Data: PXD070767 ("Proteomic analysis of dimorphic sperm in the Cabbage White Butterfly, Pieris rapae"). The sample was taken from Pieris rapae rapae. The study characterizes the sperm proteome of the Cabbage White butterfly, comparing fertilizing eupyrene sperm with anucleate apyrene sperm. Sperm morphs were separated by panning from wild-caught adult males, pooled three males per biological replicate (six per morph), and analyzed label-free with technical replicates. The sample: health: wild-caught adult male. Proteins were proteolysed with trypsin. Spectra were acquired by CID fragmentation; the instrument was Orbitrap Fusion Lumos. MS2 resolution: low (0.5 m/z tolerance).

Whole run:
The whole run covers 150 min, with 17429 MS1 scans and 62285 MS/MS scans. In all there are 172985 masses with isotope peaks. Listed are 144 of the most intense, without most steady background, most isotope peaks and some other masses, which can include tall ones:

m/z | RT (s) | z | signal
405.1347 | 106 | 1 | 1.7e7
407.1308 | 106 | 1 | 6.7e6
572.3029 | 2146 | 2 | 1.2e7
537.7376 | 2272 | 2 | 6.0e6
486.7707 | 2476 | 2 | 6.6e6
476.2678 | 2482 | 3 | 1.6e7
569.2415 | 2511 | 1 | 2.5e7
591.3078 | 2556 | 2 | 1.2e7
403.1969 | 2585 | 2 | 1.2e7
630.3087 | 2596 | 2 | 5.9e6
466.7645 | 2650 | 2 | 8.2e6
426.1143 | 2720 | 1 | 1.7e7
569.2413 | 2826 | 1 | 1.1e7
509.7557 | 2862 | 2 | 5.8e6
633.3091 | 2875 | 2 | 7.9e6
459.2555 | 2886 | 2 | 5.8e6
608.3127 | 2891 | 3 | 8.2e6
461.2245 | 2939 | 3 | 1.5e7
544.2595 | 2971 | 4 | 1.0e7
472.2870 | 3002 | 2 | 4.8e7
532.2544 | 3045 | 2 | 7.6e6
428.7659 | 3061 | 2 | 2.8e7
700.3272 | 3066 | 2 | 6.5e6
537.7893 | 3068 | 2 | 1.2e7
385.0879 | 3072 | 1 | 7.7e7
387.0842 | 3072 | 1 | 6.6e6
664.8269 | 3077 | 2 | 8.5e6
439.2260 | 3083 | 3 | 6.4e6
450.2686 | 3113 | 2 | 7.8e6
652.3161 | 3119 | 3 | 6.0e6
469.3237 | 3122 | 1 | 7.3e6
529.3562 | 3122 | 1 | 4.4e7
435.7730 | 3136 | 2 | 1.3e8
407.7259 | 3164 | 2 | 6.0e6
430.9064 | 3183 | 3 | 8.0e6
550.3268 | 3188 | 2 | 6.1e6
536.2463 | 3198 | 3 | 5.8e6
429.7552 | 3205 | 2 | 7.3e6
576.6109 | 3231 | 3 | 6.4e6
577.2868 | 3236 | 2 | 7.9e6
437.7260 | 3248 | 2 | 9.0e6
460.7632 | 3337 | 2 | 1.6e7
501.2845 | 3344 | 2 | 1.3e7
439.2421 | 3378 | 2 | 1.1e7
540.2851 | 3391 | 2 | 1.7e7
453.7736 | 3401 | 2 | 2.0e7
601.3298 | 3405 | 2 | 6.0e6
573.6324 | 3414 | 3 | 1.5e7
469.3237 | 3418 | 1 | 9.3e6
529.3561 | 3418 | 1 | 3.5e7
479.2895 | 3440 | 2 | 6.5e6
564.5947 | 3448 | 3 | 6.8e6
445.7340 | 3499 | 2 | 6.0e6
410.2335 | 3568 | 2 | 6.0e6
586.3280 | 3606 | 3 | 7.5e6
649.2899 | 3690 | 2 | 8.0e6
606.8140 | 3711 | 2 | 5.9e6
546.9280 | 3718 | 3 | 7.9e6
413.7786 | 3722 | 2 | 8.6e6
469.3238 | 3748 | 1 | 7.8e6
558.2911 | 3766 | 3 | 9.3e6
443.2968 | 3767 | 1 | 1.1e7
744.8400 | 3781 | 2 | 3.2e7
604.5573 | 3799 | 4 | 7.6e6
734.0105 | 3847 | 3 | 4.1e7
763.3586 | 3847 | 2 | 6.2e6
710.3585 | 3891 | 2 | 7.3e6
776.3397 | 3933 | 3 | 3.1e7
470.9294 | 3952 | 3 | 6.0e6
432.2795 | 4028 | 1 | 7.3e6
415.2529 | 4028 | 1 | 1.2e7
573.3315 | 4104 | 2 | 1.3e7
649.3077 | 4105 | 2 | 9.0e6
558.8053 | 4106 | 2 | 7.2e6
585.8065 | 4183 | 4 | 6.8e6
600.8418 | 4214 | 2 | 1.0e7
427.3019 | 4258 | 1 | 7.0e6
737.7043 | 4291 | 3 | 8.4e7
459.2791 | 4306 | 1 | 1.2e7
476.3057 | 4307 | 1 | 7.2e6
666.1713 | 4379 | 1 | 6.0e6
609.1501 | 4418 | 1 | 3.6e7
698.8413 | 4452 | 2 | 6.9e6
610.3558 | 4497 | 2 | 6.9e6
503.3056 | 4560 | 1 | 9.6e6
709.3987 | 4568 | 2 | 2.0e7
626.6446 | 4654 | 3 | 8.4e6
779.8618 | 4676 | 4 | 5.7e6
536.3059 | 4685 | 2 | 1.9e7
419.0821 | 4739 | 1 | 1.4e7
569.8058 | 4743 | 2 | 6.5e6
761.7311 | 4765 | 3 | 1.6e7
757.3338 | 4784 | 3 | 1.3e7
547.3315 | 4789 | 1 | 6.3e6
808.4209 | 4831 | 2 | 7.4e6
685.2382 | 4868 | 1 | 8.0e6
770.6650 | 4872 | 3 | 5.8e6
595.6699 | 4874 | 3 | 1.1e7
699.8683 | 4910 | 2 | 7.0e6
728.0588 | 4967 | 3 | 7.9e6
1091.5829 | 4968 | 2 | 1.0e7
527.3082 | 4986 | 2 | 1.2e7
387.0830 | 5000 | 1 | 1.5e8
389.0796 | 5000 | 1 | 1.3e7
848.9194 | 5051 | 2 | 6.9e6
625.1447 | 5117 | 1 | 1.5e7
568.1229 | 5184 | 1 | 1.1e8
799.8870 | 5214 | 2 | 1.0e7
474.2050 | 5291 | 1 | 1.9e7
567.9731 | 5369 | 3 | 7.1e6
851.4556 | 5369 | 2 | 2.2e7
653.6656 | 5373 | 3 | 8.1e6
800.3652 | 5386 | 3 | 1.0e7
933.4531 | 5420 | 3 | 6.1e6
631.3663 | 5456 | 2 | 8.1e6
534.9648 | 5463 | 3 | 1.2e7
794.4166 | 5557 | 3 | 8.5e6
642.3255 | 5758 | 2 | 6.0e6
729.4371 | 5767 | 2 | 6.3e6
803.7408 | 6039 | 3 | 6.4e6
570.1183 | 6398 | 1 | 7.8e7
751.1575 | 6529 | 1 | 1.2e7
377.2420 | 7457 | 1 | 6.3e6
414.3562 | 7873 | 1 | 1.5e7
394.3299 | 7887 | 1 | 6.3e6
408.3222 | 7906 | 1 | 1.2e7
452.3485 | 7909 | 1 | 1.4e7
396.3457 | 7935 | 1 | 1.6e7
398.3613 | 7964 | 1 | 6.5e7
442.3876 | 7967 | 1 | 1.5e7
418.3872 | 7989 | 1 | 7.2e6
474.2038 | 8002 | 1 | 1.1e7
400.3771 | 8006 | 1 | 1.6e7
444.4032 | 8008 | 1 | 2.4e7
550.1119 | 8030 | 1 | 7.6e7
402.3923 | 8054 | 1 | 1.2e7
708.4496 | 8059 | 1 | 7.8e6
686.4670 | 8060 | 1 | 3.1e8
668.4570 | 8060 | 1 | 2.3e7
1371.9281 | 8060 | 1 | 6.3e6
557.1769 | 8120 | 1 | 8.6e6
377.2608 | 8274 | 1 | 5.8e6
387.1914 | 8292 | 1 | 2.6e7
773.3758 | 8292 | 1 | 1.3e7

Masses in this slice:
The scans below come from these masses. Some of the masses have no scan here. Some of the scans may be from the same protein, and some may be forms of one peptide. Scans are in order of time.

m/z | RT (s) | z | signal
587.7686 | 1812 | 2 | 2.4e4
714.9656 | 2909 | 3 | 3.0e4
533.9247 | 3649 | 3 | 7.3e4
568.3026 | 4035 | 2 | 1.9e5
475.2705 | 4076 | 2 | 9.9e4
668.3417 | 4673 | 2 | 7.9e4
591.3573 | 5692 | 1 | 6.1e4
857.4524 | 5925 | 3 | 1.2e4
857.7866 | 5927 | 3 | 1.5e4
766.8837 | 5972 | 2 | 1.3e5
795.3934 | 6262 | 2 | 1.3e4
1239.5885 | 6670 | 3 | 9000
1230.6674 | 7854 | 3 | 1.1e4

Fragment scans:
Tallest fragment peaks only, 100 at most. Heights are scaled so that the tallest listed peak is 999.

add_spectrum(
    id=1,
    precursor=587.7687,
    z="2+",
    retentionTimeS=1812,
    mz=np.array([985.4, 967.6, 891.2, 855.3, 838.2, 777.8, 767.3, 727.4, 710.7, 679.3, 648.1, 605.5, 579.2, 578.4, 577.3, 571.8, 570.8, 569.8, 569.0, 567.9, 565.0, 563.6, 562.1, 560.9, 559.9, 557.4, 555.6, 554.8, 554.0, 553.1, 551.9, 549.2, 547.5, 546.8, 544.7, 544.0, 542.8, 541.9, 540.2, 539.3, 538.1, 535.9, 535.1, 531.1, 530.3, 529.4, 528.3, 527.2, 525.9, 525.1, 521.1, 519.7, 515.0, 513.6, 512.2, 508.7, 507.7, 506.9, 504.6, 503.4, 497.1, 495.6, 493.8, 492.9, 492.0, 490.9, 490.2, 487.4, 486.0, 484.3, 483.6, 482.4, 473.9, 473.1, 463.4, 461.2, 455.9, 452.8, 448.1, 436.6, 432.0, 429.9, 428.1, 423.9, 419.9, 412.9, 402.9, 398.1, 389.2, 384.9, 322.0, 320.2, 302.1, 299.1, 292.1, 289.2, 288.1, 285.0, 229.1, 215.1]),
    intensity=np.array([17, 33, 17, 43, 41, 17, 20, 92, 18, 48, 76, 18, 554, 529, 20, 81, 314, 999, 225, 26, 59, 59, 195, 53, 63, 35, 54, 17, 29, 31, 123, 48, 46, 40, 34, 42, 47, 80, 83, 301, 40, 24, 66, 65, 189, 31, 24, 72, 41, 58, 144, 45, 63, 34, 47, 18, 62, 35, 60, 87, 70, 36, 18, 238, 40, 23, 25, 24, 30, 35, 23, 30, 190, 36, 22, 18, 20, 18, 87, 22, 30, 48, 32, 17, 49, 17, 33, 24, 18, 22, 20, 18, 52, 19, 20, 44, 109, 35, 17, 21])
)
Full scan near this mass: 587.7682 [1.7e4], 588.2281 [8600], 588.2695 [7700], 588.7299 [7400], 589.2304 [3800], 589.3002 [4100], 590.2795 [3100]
Likeliest peptide: QRLEAEQEGD (confident, 99%)
From: Phosphodiesterase (PMACD_LOCUS10724, A0A821US27, Pieris macdunnoughi)
Assigned peaks: 448.1 -> y(4) | 577.3 -> y(5) | 648.1 -> y(6) | 285.0 -> b(2) | 398.1 -> b(3) | 527.2 -> b(4) | 727.4 -> b(6) | 855.3 -> b(7) | 492.9 -> b(8)++ | 578.4 -> parent-H2O++ | 528.3 -> b(4) isotope

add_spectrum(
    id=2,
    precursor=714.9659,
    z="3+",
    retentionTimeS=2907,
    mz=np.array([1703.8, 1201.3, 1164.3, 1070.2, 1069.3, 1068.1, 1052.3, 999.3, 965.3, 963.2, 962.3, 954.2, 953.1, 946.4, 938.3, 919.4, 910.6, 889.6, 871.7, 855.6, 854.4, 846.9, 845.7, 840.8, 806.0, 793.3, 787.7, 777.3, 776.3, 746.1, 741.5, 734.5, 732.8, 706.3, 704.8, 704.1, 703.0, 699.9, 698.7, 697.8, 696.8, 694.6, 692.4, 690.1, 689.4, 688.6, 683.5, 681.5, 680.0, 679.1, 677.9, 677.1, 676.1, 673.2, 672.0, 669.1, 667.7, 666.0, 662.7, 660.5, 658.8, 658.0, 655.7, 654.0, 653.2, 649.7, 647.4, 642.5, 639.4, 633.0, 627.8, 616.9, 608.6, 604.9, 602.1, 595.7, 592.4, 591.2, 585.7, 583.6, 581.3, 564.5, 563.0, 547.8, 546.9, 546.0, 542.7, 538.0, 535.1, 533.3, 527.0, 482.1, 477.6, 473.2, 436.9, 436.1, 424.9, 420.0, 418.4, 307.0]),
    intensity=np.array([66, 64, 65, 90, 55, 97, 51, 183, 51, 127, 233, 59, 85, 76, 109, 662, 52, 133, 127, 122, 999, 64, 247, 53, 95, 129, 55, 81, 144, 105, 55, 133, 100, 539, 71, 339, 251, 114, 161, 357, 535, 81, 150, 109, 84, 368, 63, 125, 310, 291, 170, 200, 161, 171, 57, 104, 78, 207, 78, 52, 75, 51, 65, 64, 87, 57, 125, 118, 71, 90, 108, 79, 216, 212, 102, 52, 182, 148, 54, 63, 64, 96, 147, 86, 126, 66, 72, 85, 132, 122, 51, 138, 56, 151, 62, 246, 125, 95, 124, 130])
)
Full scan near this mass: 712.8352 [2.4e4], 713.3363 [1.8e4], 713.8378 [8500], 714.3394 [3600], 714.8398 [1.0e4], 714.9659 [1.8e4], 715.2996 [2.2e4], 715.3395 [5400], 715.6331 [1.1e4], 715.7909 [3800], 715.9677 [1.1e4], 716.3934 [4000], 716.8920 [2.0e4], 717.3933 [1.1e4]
Likeliest peptide: NHPAYYSEIDC[+57.0215]NSGVEC[+57.0215]K (confident, 99%)
From: Phosphodiesterase (PMACD_LOCUS10724, A0A821US27, Pieris macdunnoughi)
Assigned peaks: 307.0 -> y(2) | 436.1 -> y(3) | 535.1 -> y(4) | 592.4 -> y(5) | 679.1 -> y(6) | 793.3 -> y(7) | 953.1 -> y(8) | 591.2 -> y(10)++ | 655.7 -> y(11)++ | 946.4 -> y(16)++ | 677.1 -> y(17)+++ | 420.0 -> b(4) | 746.1 -> b(6) | 962.3 -> b(8) | 595.7 -> b(10)++ | 676.1 -> b(11)++ | 732.8 -> b(12)++ | 854.4 -> b(15)++ | 999.3 -> b(17)++ | 776.3 -> b(13)++ or y(7)-NH3 | 954.2 -> y(8) isotope | 963.2 -> b(8) isotope

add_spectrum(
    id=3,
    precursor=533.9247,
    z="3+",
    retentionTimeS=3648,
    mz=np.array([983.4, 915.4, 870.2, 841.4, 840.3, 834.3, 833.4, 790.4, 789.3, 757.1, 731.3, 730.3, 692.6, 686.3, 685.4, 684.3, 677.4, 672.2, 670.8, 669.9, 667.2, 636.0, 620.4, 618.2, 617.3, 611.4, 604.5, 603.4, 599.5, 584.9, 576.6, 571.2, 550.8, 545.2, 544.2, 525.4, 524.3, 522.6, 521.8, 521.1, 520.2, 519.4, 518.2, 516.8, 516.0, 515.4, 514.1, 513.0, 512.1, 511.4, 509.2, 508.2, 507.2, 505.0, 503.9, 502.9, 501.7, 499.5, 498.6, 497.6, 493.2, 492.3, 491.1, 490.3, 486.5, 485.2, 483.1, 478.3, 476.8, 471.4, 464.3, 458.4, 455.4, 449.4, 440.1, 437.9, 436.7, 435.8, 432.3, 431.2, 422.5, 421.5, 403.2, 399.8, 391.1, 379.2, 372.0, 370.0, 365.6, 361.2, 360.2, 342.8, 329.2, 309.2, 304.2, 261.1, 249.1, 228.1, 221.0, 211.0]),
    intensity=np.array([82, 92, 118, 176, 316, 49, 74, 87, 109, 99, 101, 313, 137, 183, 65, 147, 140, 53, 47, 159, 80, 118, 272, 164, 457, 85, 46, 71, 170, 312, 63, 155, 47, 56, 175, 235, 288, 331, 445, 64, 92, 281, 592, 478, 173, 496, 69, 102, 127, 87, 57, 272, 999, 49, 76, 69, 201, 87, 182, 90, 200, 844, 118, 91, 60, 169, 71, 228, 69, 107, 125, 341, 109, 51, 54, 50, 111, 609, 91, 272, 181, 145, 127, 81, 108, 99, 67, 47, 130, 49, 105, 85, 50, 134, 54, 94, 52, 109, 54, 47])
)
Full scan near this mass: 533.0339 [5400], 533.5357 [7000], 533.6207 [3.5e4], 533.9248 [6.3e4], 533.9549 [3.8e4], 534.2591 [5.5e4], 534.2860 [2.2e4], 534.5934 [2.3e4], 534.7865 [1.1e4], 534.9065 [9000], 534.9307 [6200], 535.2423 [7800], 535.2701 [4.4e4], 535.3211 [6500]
Likeliest peptide: AEHC[+57.0215]C[+57.0215]VLLVDVER (confident, 99%)
From: Phosphodiesterase (PMACD_LOCUS10724, A0A821US27, Pieris macdunnoughi)
Assigned peaks: 304.2 -> y(2) | 403.2 -> y(3) | 518.2 -> y(4) | 617.3 -> y(5) | 730.3 -> y(6) | 422.5 -> y(7)++ | 757.1 -> b(6) | 379.2 -> b(6)++ | 870.2 -> b(7) | 435.8 -> b(7)++ | 983.4 -> b(8) | 492.3 -> b(8)++ | 599.5 -> b(10)++ | 618.2 -> y(5) isotope | 731.3 -> y(6) isotope

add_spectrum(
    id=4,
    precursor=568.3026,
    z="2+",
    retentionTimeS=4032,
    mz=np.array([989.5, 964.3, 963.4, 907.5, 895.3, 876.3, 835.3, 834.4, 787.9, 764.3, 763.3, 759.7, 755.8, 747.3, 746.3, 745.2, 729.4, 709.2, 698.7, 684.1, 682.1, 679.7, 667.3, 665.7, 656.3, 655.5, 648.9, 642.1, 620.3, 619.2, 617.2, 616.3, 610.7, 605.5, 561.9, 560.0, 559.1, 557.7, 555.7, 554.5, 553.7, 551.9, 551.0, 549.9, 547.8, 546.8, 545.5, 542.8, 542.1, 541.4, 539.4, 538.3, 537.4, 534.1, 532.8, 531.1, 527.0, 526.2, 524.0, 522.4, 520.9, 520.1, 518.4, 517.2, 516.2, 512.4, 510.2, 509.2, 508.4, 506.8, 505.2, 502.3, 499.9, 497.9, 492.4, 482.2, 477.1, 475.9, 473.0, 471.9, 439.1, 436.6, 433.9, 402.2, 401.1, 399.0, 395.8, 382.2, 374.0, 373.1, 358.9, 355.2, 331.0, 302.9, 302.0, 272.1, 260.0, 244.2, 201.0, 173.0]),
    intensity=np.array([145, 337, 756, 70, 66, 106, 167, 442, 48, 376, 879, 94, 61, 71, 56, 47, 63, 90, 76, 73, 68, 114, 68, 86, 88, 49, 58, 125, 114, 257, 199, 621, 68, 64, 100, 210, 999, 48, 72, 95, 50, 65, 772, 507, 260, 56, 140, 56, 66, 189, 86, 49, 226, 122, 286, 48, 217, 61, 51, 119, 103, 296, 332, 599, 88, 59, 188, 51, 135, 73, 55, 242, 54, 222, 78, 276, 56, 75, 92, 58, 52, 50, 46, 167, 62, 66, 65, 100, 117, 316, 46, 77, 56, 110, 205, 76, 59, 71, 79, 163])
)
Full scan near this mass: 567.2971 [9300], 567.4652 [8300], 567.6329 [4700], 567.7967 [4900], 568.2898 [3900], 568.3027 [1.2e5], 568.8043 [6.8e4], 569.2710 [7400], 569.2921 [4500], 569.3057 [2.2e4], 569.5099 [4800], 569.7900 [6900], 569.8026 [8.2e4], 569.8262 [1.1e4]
Likeliest peptide: TAEAFVDAALK (confident, 99%)
From: protein disulfide-isomerase (PIBRA_LOCUS1681, A0A9P0X261, Pieris brassicae)
Assigned peaks: 402.2 -> y(4) | 517.2 -> y(5) | 616.3 -> y(6) | 763.3 -> y(7) | 382.2 -> y(7)++ | 834.4 -> y(8) | 963.4 -> y(9) | 482.2 -> y(9)++ | 173.0 -> b(2) | 302.0 -> b(3) | 373.1 -> b(4) | 520.1 -> b(5) | 619.2 -> b(6) | 876.3 -> b(9) | 989.5 -> b(10) | 746.3 -> y(7)-NH3 | 355.2 -> b(4)-H2O | 559.1 -> parent-H2O++ | 520.9 -> b(5) isotope | 617.2 -> y(6) isotope | 620.3 -> b(6) isotope | 764.3 -> y(7) isotope | 835.3 -> y(8) isotope | 964.3 -> y(9) isotope

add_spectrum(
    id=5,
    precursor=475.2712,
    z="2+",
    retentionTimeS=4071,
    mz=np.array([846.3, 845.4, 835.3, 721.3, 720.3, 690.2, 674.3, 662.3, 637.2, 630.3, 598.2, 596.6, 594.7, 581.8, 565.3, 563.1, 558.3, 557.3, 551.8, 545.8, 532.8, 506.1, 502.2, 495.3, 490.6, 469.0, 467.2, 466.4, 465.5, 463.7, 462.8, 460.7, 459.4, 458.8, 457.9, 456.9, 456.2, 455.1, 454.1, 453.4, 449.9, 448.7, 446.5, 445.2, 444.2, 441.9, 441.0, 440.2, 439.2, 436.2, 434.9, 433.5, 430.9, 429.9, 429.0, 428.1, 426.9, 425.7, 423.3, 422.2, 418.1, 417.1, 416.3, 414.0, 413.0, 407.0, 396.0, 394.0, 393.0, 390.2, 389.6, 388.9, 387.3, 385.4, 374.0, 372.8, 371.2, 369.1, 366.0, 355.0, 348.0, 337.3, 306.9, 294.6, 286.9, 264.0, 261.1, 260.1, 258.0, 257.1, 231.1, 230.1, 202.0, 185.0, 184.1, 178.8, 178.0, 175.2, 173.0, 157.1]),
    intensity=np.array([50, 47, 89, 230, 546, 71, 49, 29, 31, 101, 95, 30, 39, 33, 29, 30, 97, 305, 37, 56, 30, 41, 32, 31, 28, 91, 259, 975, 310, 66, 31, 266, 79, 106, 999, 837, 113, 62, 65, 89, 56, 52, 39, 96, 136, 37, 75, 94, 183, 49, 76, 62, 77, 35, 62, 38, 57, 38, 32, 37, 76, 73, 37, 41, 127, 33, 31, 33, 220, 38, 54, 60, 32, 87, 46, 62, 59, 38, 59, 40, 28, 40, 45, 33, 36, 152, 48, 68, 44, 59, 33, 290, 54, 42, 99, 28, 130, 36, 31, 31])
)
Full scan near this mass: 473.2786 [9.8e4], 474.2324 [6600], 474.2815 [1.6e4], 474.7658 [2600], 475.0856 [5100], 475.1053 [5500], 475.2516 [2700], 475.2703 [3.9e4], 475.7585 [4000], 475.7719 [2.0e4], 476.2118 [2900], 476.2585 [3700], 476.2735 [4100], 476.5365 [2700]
Likeliest peptide: NDYIAILK (fairly confident, 95%)
From: protein disulfide-isomerase (PIBRA_LOCUS1681, A0A9P0X261, Pieris brassicae)
Assigned peaks: 260.1 -> y(2) | 444.2 -> y(4) | 557.3 -> y(5) | 720.3 -> y(6) | 835.3 -> y(7) | 230.1 -> b(2) | 393.0 -> b(3) | 506.1 -> b(4) | 690.2 -> b(6) | 202.0 -> a(2) | 466.4 -> parent-H2O++ | 394.0 -> b(3) isotope | 558.3 -> y(5) isotope | 721.3 -> y(6) isotope

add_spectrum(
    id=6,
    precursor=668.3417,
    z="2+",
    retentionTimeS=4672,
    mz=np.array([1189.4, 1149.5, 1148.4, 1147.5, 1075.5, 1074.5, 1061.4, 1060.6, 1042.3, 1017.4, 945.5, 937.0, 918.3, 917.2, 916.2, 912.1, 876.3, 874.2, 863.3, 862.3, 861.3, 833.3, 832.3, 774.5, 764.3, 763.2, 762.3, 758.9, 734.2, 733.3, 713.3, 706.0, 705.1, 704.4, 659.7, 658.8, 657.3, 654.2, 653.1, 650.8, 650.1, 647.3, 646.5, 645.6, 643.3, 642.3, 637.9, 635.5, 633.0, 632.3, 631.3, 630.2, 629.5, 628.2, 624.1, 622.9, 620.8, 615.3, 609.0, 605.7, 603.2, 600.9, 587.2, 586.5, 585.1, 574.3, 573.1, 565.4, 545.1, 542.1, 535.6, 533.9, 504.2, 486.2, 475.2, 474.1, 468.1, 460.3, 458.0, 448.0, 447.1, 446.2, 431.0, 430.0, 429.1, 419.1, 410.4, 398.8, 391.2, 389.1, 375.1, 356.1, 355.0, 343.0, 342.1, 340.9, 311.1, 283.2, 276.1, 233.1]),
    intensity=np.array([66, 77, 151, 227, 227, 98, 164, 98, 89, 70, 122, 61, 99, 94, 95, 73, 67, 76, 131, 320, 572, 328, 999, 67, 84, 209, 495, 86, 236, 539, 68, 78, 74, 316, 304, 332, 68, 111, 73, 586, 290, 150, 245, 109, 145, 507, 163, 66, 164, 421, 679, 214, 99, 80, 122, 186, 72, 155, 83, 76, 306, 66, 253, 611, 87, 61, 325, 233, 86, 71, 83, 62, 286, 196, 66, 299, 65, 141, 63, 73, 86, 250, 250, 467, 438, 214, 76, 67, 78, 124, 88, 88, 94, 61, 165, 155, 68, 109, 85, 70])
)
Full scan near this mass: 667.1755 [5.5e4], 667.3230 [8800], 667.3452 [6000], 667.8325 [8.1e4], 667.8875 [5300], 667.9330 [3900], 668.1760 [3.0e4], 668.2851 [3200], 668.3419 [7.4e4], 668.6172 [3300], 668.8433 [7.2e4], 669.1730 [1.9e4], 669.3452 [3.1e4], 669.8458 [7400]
Likeliest peptide: TSSDIVSWALEK (confident, 99%)
From: protein disulfide-isomerase (PIBRA_LOCUS1681, A0A9P0X261, Pieris brassicae)
Assigned peaks: 389.1 -> y(3) | 460.3 -> y(4) | 646.5 -> y(5) | 733.3 -> y(6) | 832.3 -> y(7) | 945.5 -> y(8) | 1147.5 -> y(10) | 391.2 -> b(4) | 504.2 -> b(5) | 603.2 -> b(6) | 876.3 -> b(8) | 1189.4 -> b(11) | 628.2 -> y(5)-H2O | 486.2 -> b(5)-H2O | 276.1 -> y(2) or b(3) | 1060.6 -> y(9) or b(10) | 734.2 -> y(6) isotope | 833.3 -> y(7) isotope | 1148.4 -> y(10) isotope

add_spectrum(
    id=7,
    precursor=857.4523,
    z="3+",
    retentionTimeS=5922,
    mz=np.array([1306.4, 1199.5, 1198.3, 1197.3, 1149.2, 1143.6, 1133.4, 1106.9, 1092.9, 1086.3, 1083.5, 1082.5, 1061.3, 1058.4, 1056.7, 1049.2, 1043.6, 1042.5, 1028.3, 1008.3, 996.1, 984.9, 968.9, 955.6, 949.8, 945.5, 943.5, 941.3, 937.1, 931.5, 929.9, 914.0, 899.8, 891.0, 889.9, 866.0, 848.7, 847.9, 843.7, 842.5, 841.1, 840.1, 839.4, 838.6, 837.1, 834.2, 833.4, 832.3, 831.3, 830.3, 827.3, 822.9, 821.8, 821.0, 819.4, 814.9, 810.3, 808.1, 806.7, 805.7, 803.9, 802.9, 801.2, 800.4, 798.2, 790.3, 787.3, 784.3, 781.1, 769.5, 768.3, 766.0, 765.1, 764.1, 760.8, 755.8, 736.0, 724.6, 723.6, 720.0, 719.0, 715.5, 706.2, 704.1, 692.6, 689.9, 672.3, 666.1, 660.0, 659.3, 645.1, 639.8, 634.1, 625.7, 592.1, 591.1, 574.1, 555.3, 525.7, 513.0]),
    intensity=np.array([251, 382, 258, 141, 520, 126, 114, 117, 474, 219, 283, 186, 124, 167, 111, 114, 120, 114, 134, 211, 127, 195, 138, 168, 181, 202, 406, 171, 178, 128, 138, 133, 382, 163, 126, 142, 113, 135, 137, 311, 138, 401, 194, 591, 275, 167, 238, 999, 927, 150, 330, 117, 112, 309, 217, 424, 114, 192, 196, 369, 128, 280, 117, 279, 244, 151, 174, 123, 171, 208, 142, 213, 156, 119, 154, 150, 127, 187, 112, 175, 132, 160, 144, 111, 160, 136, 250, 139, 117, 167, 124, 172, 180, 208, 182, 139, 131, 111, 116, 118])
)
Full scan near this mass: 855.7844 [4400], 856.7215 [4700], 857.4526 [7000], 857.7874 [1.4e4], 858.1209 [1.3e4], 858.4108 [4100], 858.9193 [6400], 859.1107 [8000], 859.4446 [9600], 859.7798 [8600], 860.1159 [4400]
Likeliest peptide: ALQEDPNSPLAQYTVAVTDVALVR (fairly confident, 90%)
From: Eukaryotic translation initiation factor 3 subunit A (PIBRA_LOCUS9989, A0A9P0TPL7, Pieris brassicae)
Assigned peaks: 672.3 -> y(6) | 943.5 -> y(9) | 1042.5 -> y(10) | 1143.6 -> y(11) | 768.3 -> b(7) | 765.1 -> b(14)++ | 814.9 -> b(15)++ | 899.8 -> b(17)++ | 1092.9 -> b(21)++ | 1149.2 -> b(22)++

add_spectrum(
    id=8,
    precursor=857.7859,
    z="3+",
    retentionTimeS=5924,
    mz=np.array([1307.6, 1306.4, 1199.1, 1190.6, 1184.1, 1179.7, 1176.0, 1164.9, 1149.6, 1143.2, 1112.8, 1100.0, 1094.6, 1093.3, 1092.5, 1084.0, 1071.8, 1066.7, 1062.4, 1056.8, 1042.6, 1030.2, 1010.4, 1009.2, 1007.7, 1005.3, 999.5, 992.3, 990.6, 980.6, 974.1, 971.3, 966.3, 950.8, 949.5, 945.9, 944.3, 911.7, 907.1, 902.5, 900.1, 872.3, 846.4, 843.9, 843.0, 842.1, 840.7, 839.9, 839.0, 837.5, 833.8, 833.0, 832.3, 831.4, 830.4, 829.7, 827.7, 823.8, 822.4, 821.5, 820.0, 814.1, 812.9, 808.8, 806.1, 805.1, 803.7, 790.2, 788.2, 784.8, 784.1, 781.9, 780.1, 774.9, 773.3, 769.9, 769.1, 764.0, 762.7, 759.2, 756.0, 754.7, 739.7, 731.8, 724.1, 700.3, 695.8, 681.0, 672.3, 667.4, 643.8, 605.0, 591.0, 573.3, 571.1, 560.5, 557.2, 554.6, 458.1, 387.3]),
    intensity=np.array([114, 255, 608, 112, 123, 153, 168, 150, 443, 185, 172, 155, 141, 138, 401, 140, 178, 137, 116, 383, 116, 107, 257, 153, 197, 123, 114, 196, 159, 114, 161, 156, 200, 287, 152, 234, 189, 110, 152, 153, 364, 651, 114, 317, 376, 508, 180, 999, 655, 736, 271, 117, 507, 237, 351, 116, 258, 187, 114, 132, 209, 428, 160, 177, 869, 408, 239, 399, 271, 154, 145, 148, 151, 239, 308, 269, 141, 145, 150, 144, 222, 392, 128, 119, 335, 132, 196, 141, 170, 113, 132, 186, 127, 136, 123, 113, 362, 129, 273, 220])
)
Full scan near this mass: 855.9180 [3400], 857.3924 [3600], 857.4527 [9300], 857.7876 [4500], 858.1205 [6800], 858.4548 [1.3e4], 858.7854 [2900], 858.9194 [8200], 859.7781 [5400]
Likeliest peptide: ALQEDPNSPLAQYTVAVTDVALVR via the M+1 peak (leaning, 70%)
From: Eukaryotic translation initiation factor 3 subunit A (PIBRA_LOCUS9989, A0A9P0TPL7, Pieris brassicae), if the peptide is right
Assigned peaks: 458.1 -> y(4) | 557.2 -> y(5) | 672.3 -> y(6) | 773.3 -> y(7) | 872.3 -> y(8) | 1042.6 -> y(10) | 814.1 -> b(15)++ | 1056.8 -> b(20)++ | 1092.5 -> b(21)++ | 1149.6 -> b(22)++ | 1199.1 -> b(23)++ | 387.3 -> y(3) or y(7)++

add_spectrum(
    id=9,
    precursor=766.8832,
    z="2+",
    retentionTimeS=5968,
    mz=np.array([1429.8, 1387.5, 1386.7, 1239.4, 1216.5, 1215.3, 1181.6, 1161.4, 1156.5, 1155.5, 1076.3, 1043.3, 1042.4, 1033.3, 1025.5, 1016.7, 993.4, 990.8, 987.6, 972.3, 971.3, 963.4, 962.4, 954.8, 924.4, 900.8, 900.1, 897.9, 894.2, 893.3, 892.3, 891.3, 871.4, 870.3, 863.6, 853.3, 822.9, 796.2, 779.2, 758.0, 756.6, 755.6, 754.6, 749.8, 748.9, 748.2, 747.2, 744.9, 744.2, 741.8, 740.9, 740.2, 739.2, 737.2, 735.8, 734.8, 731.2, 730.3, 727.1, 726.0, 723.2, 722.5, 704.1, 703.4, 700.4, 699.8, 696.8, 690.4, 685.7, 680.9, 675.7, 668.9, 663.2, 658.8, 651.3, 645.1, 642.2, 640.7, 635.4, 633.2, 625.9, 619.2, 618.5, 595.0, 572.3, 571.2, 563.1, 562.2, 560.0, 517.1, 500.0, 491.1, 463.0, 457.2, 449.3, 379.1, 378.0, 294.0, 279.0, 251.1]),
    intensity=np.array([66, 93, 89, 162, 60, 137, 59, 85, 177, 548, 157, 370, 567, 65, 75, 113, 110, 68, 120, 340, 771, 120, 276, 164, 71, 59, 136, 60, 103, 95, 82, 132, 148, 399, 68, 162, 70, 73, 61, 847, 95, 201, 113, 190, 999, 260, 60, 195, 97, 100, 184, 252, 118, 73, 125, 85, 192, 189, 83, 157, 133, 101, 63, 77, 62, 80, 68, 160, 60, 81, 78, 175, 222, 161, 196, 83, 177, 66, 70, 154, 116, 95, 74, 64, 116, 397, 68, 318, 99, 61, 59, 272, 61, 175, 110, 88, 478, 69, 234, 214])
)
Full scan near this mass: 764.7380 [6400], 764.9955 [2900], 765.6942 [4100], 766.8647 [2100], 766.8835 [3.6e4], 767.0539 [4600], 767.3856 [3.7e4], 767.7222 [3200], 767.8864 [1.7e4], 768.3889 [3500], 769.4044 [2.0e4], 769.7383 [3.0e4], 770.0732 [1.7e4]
Likeliest peptide: DYVLATDLANYFK (confident, 99%)
From: Phosphodiesterase (PMACD_LOCUS10724, A0A821US27, Pieris macdunnoughi)
Assigned peaks: 294.0 -> y(2) | 457.2 -> y(3) | 571.2 -> y(4) | 642.2 -> y(5) | 870.3 -> y(7) | 971.3 -> y(8) | 1042.4 -> y(9) | 1155.5 -> y(10) | 279.0 -> b(2) | 378.0 -> b(3) | 491.1 -> b(4) | 562.2 -> b(5) | 663.2 -> b(6) | 891.3 -> b(8) | 962.4 -> b(9) | 1076.3 -> b(10) | 1239.4 -> b(11) | 1386.7 -> b(12) | 737.2 -> y(6)-H2O | 853.3 -> y(7)-NH3 | 1025.5 -> y(9)-NH3 | 251.1 -> a(2) | 758.0 -> parent-H2O++ | 379.1 -> b(3) isotope | 563.1 -> b(5) isotope | 572.3 -> y(4) isotope | 871.4 -> y(7) isotope | 892.3 -> b(8) isotope | 963.4 -> b(9) isotope | 972.3 -> y(8) isotope | 1043.3 -> y(9) isotope | 1156.5 -> y(10) isotope | 1387.5 -> b(12) isotope

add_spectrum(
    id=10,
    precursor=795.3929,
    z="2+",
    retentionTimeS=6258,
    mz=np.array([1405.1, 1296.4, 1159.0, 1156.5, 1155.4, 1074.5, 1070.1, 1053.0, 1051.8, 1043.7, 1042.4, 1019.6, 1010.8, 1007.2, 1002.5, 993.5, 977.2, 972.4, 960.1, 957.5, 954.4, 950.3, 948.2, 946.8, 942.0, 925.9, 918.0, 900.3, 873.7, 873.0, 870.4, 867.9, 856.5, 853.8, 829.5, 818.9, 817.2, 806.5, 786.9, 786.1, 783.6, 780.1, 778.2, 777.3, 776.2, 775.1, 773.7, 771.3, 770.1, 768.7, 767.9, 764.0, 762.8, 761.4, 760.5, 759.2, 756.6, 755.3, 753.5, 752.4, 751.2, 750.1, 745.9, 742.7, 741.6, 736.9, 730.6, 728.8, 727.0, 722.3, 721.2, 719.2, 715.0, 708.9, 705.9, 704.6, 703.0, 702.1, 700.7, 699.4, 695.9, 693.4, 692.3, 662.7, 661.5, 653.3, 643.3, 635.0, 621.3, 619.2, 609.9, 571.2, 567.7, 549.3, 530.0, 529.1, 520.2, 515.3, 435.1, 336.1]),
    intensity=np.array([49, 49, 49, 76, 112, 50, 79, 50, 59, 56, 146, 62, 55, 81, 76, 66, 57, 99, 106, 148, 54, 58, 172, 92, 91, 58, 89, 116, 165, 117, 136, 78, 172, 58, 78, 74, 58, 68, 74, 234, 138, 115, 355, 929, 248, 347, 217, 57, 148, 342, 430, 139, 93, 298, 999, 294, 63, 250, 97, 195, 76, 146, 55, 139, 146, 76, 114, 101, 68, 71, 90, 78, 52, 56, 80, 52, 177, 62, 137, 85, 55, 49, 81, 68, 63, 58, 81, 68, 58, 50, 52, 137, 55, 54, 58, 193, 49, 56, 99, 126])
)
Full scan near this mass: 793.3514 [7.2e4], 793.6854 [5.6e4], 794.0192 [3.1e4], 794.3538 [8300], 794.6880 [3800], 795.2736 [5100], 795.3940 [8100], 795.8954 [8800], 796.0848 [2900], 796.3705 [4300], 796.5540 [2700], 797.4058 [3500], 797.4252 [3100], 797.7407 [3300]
Likeliest peptide: [+57.0215]-DYVLATDLANYFK (tentative, 40%)
From: Phosphodiesterase (PMACD_LOCUS10724, A0A821US27, Pieris macdunnoughi), if the peptide is right
Assigned peaks: 571.2 -> y(4) | 755.3 -> y(6) | 870.4 -> y(7) | 1042.4 -> y(9) | 1155.4 -> y(10) | 336.1 -> b(2) | 435.1 -> b(3) | 619.2 -> b(5) | 948.2 -> b(8) | 1019.6 -> b(9) | 1296.4 -> b(11) | 954.4 -> y(8)-NH3 | 817.2 -> b(7)-H2O | 520.2 -> a(4) | 786.1 -> parent-H2O++ | 1156.5 -> y(10) isotope

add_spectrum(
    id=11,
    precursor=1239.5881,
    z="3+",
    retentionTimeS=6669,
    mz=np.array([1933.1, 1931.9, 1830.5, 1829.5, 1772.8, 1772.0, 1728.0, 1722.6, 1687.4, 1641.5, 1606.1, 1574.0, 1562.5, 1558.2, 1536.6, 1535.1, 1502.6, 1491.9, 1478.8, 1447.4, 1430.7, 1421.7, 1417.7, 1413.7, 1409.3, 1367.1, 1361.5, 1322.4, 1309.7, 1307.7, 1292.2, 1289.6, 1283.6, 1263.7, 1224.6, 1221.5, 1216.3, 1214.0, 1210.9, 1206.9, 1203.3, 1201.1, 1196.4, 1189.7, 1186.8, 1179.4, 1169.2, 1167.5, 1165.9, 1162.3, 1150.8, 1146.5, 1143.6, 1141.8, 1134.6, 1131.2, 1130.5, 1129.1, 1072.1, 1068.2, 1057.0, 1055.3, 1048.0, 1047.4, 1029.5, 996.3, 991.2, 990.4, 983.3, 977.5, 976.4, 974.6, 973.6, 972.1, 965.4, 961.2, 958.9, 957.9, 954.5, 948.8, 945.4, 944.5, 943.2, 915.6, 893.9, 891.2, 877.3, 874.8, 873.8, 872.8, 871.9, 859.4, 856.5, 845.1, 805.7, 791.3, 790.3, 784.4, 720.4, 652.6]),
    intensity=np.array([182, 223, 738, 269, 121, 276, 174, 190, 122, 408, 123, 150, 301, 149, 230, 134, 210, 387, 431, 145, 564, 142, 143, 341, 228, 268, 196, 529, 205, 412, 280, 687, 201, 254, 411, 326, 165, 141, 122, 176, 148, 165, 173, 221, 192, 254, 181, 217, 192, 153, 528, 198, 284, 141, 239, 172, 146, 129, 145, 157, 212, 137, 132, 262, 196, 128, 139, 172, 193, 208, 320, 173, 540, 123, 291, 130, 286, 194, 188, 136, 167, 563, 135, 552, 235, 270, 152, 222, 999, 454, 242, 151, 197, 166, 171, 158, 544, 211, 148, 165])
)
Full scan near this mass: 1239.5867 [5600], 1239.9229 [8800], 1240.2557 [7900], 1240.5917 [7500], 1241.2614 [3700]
Likeliest peptide: QQSTQ[+0.9840]AVIDTDDLDNLATPESILLSAVSGEDAQDR (doubtful, 30%); or QQ[+0.9840]STQAVIDTDDLDNLATPESILLSAVSGEDAQDR (doubtful, 25%); or QQSTQAVIDTDDLDN[+0.9840]LATPESILLSAVSGEDAQDR (doubtful, 15%); or Q[+0.9840]QSTQAVIDTDDLDNLATPESILLSAVSGEDAQDR (doubtful, 15%)
From: Eukaryotic translation initiation factor 3 subunit A (PIBRA_LOCUS9989, A0A9P0TPL7, Pieris brassicae)
Assigned peaks, assuming the first: 790.3 -> y(7) | 877.3 -> y(8) | 976.4 -> y(9) | 1047.4 -> y(10) | 1134.6 -> y(11) | 893.9 -> y(17)++ | 944.5 -> y(18)++ | 1150.8 -> y(22)++ | 1322.4 -> y(25)++ | 1430.7 -> y(27)++ | 1687.4 -> y(32)++ | 915.6 -> b(17)++ | 1179.4 -> b(22)++ | 1292.2 -> b(24)++ | 1772.0 -> b(34)++ | 954.5 -> b(9)-H2O | 1641.5 -> b(32)-H2O++ | 791.3 -> y(7) isotope | 977.5 -> y(9) isotope

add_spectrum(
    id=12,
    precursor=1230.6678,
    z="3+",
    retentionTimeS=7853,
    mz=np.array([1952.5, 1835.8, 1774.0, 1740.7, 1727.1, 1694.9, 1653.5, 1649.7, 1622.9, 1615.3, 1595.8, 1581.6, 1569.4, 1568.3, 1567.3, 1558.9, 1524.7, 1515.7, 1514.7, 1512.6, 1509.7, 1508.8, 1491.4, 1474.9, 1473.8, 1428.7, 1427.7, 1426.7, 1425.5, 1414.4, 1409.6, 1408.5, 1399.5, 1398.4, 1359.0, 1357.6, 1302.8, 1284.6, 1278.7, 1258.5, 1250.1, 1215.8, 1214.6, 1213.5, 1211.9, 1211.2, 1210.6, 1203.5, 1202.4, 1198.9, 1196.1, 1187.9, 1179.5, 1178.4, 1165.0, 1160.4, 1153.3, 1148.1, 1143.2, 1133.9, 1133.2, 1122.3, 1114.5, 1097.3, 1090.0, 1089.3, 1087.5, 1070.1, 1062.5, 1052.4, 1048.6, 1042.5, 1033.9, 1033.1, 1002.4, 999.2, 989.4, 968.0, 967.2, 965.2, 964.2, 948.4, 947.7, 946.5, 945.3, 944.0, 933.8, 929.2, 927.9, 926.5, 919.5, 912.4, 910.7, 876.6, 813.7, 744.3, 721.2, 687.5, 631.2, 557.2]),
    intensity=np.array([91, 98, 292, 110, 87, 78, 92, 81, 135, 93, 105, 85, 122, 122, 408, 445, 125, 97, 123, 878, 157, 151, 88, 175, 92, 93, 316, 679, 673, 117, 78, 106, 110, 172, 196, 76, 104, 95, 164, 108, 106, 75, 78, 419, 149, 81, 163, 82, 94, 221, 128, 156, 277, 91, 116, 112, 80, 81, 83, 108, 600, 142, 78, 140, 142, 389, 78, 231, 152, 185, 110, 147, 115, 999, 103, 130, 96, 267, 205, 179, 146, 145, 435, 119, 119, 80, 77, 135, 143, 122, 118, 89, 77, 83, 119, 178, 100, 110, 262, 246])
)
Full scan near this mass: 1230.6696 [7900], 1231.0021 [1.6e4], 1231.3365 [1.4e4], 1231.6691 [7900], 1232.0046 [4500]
Likeliest peptide: WDAAIPIFAEVPITAGLSVLLSPELDNLIEQNLK (fairly confident, 90%)
From: Phosphodiesterase (PMACD_LOCUS10724, A0A821US27, Pieris macdunnoughi)
Assigned peaks: 631.2 -> y(5) | 744.3 -> y(6) | 1425.5 -> y(12) | 1512.6 -> y(13) | 919.5 -> y(16)++ | 1133.9 -> y(21)++ | 1567.3 -> y(29)++ | 1694.9 -> y(32)++ | 557.2 -> b(5) | 1114.5 -> b(10) | 1213.5 -> b(11) | 1524.7 -> b(14) | 1595.8 -> b(15) | 1033.1 -> b(20)++ | 1089.3 -> b(21)++ | 1133.2 -> b(22)++ | 1302.8 -> b(25)++ | 1473.8 -> b(28)++ | 1214.6 -> b(11) isotope | 1426.7 -> y(12) isotope

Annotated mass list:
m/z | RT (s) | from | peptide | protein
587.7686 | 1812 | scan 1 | QRLEAEQEGD | Phosphodiesterase (A0A821US27)
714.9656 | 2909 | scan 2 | NHPAYYSEIDC[+57.0215]NSGVEC[+57.0215]K | Phosphodiesterase (A0A821US27)
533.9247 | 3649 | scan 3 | AEHC[+57.0215]C[+57.0215]VLLVDVER | Phosphodiesterase (A0A821US27)
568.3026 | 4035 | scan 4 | TAEAFVDAALK | protein disulfide-isomerase (A0A9P0X261)
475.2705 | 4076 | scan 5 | NDYIAILK | protein disulfide-isomerase (A0A9P0X261)
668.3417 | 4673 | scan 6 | TSSDIVSWALEK | protein disulfide-isomerase (A0A9P0X261)
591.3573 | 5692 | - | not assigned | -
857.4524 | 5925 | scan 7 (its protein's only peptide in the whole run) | ALQEDPNSPLAQYTVAVTDVALVR | Eukaryotic translation initiation factor 3 subunit A (A0A9P0TPL7) (rests on one peptide)
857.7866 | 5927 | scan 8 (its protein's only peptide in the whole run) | ALQEDPNSPLAQYTVAVTDVALVR via the M+1 peak (uncertain) | Eukaryotic translation initiation factor 3 subunit A (A0A9P0TPL7), if the peptide is right (rests on one peptide)
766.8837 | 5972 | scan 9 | DYVLATDLANYFK | Phosphodiesterase (A0A821US27)
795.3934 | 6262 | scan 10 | [+57.0215]-DYVLATDLANYFK (only a guess) | Phosphodiesterase (A0A821US27), if the peptide is right
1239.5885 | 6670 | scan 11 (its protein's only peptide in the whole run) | QQSTQ[+0.9840]AVIDTDDLDNLATPESILLSAVSGEDAQDR (uncertain) | Eukaryotic translation initiation factor 3 subunit A (A0A9P0TPL7) (rests on one peptide)
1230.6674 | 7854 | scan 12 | WDAAIPIFAEVPITAGLSVLLSPELDNLIEQNLK | Phosphodiesterase (A0A821US27)

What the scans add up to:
- Scans 1, 2, 3, 9 and 12: 5 peptides of Phosphodiesterase (PMACD_LOCUS10724, A0A821US27, Pieris macdunnoughi). These scans cover residues 216-228, 275-292, 553-565, 684-717 and 722-731 of its 731 residues. Scan 10 may belong here too.
- Scans 4, 5 and 6: 3 peptides of protein disulfide-isomerase (PIBRA_LOCUS1681, A0A9P0X261, Pieris brassicae). These scans cover residues 116-126, 245-256 and 301-308 of its 424 residues.
- Scans 7 and 11: 2 peptides of Eukaryotic translation initiation factor 3 subunit A (PIBRA_LOCUS9989, A0A9P0TPL7, Pieris brassicae). These scans cover residues 108-142 and 415-438 of its 1101 residues. Scan 8 may belong here too.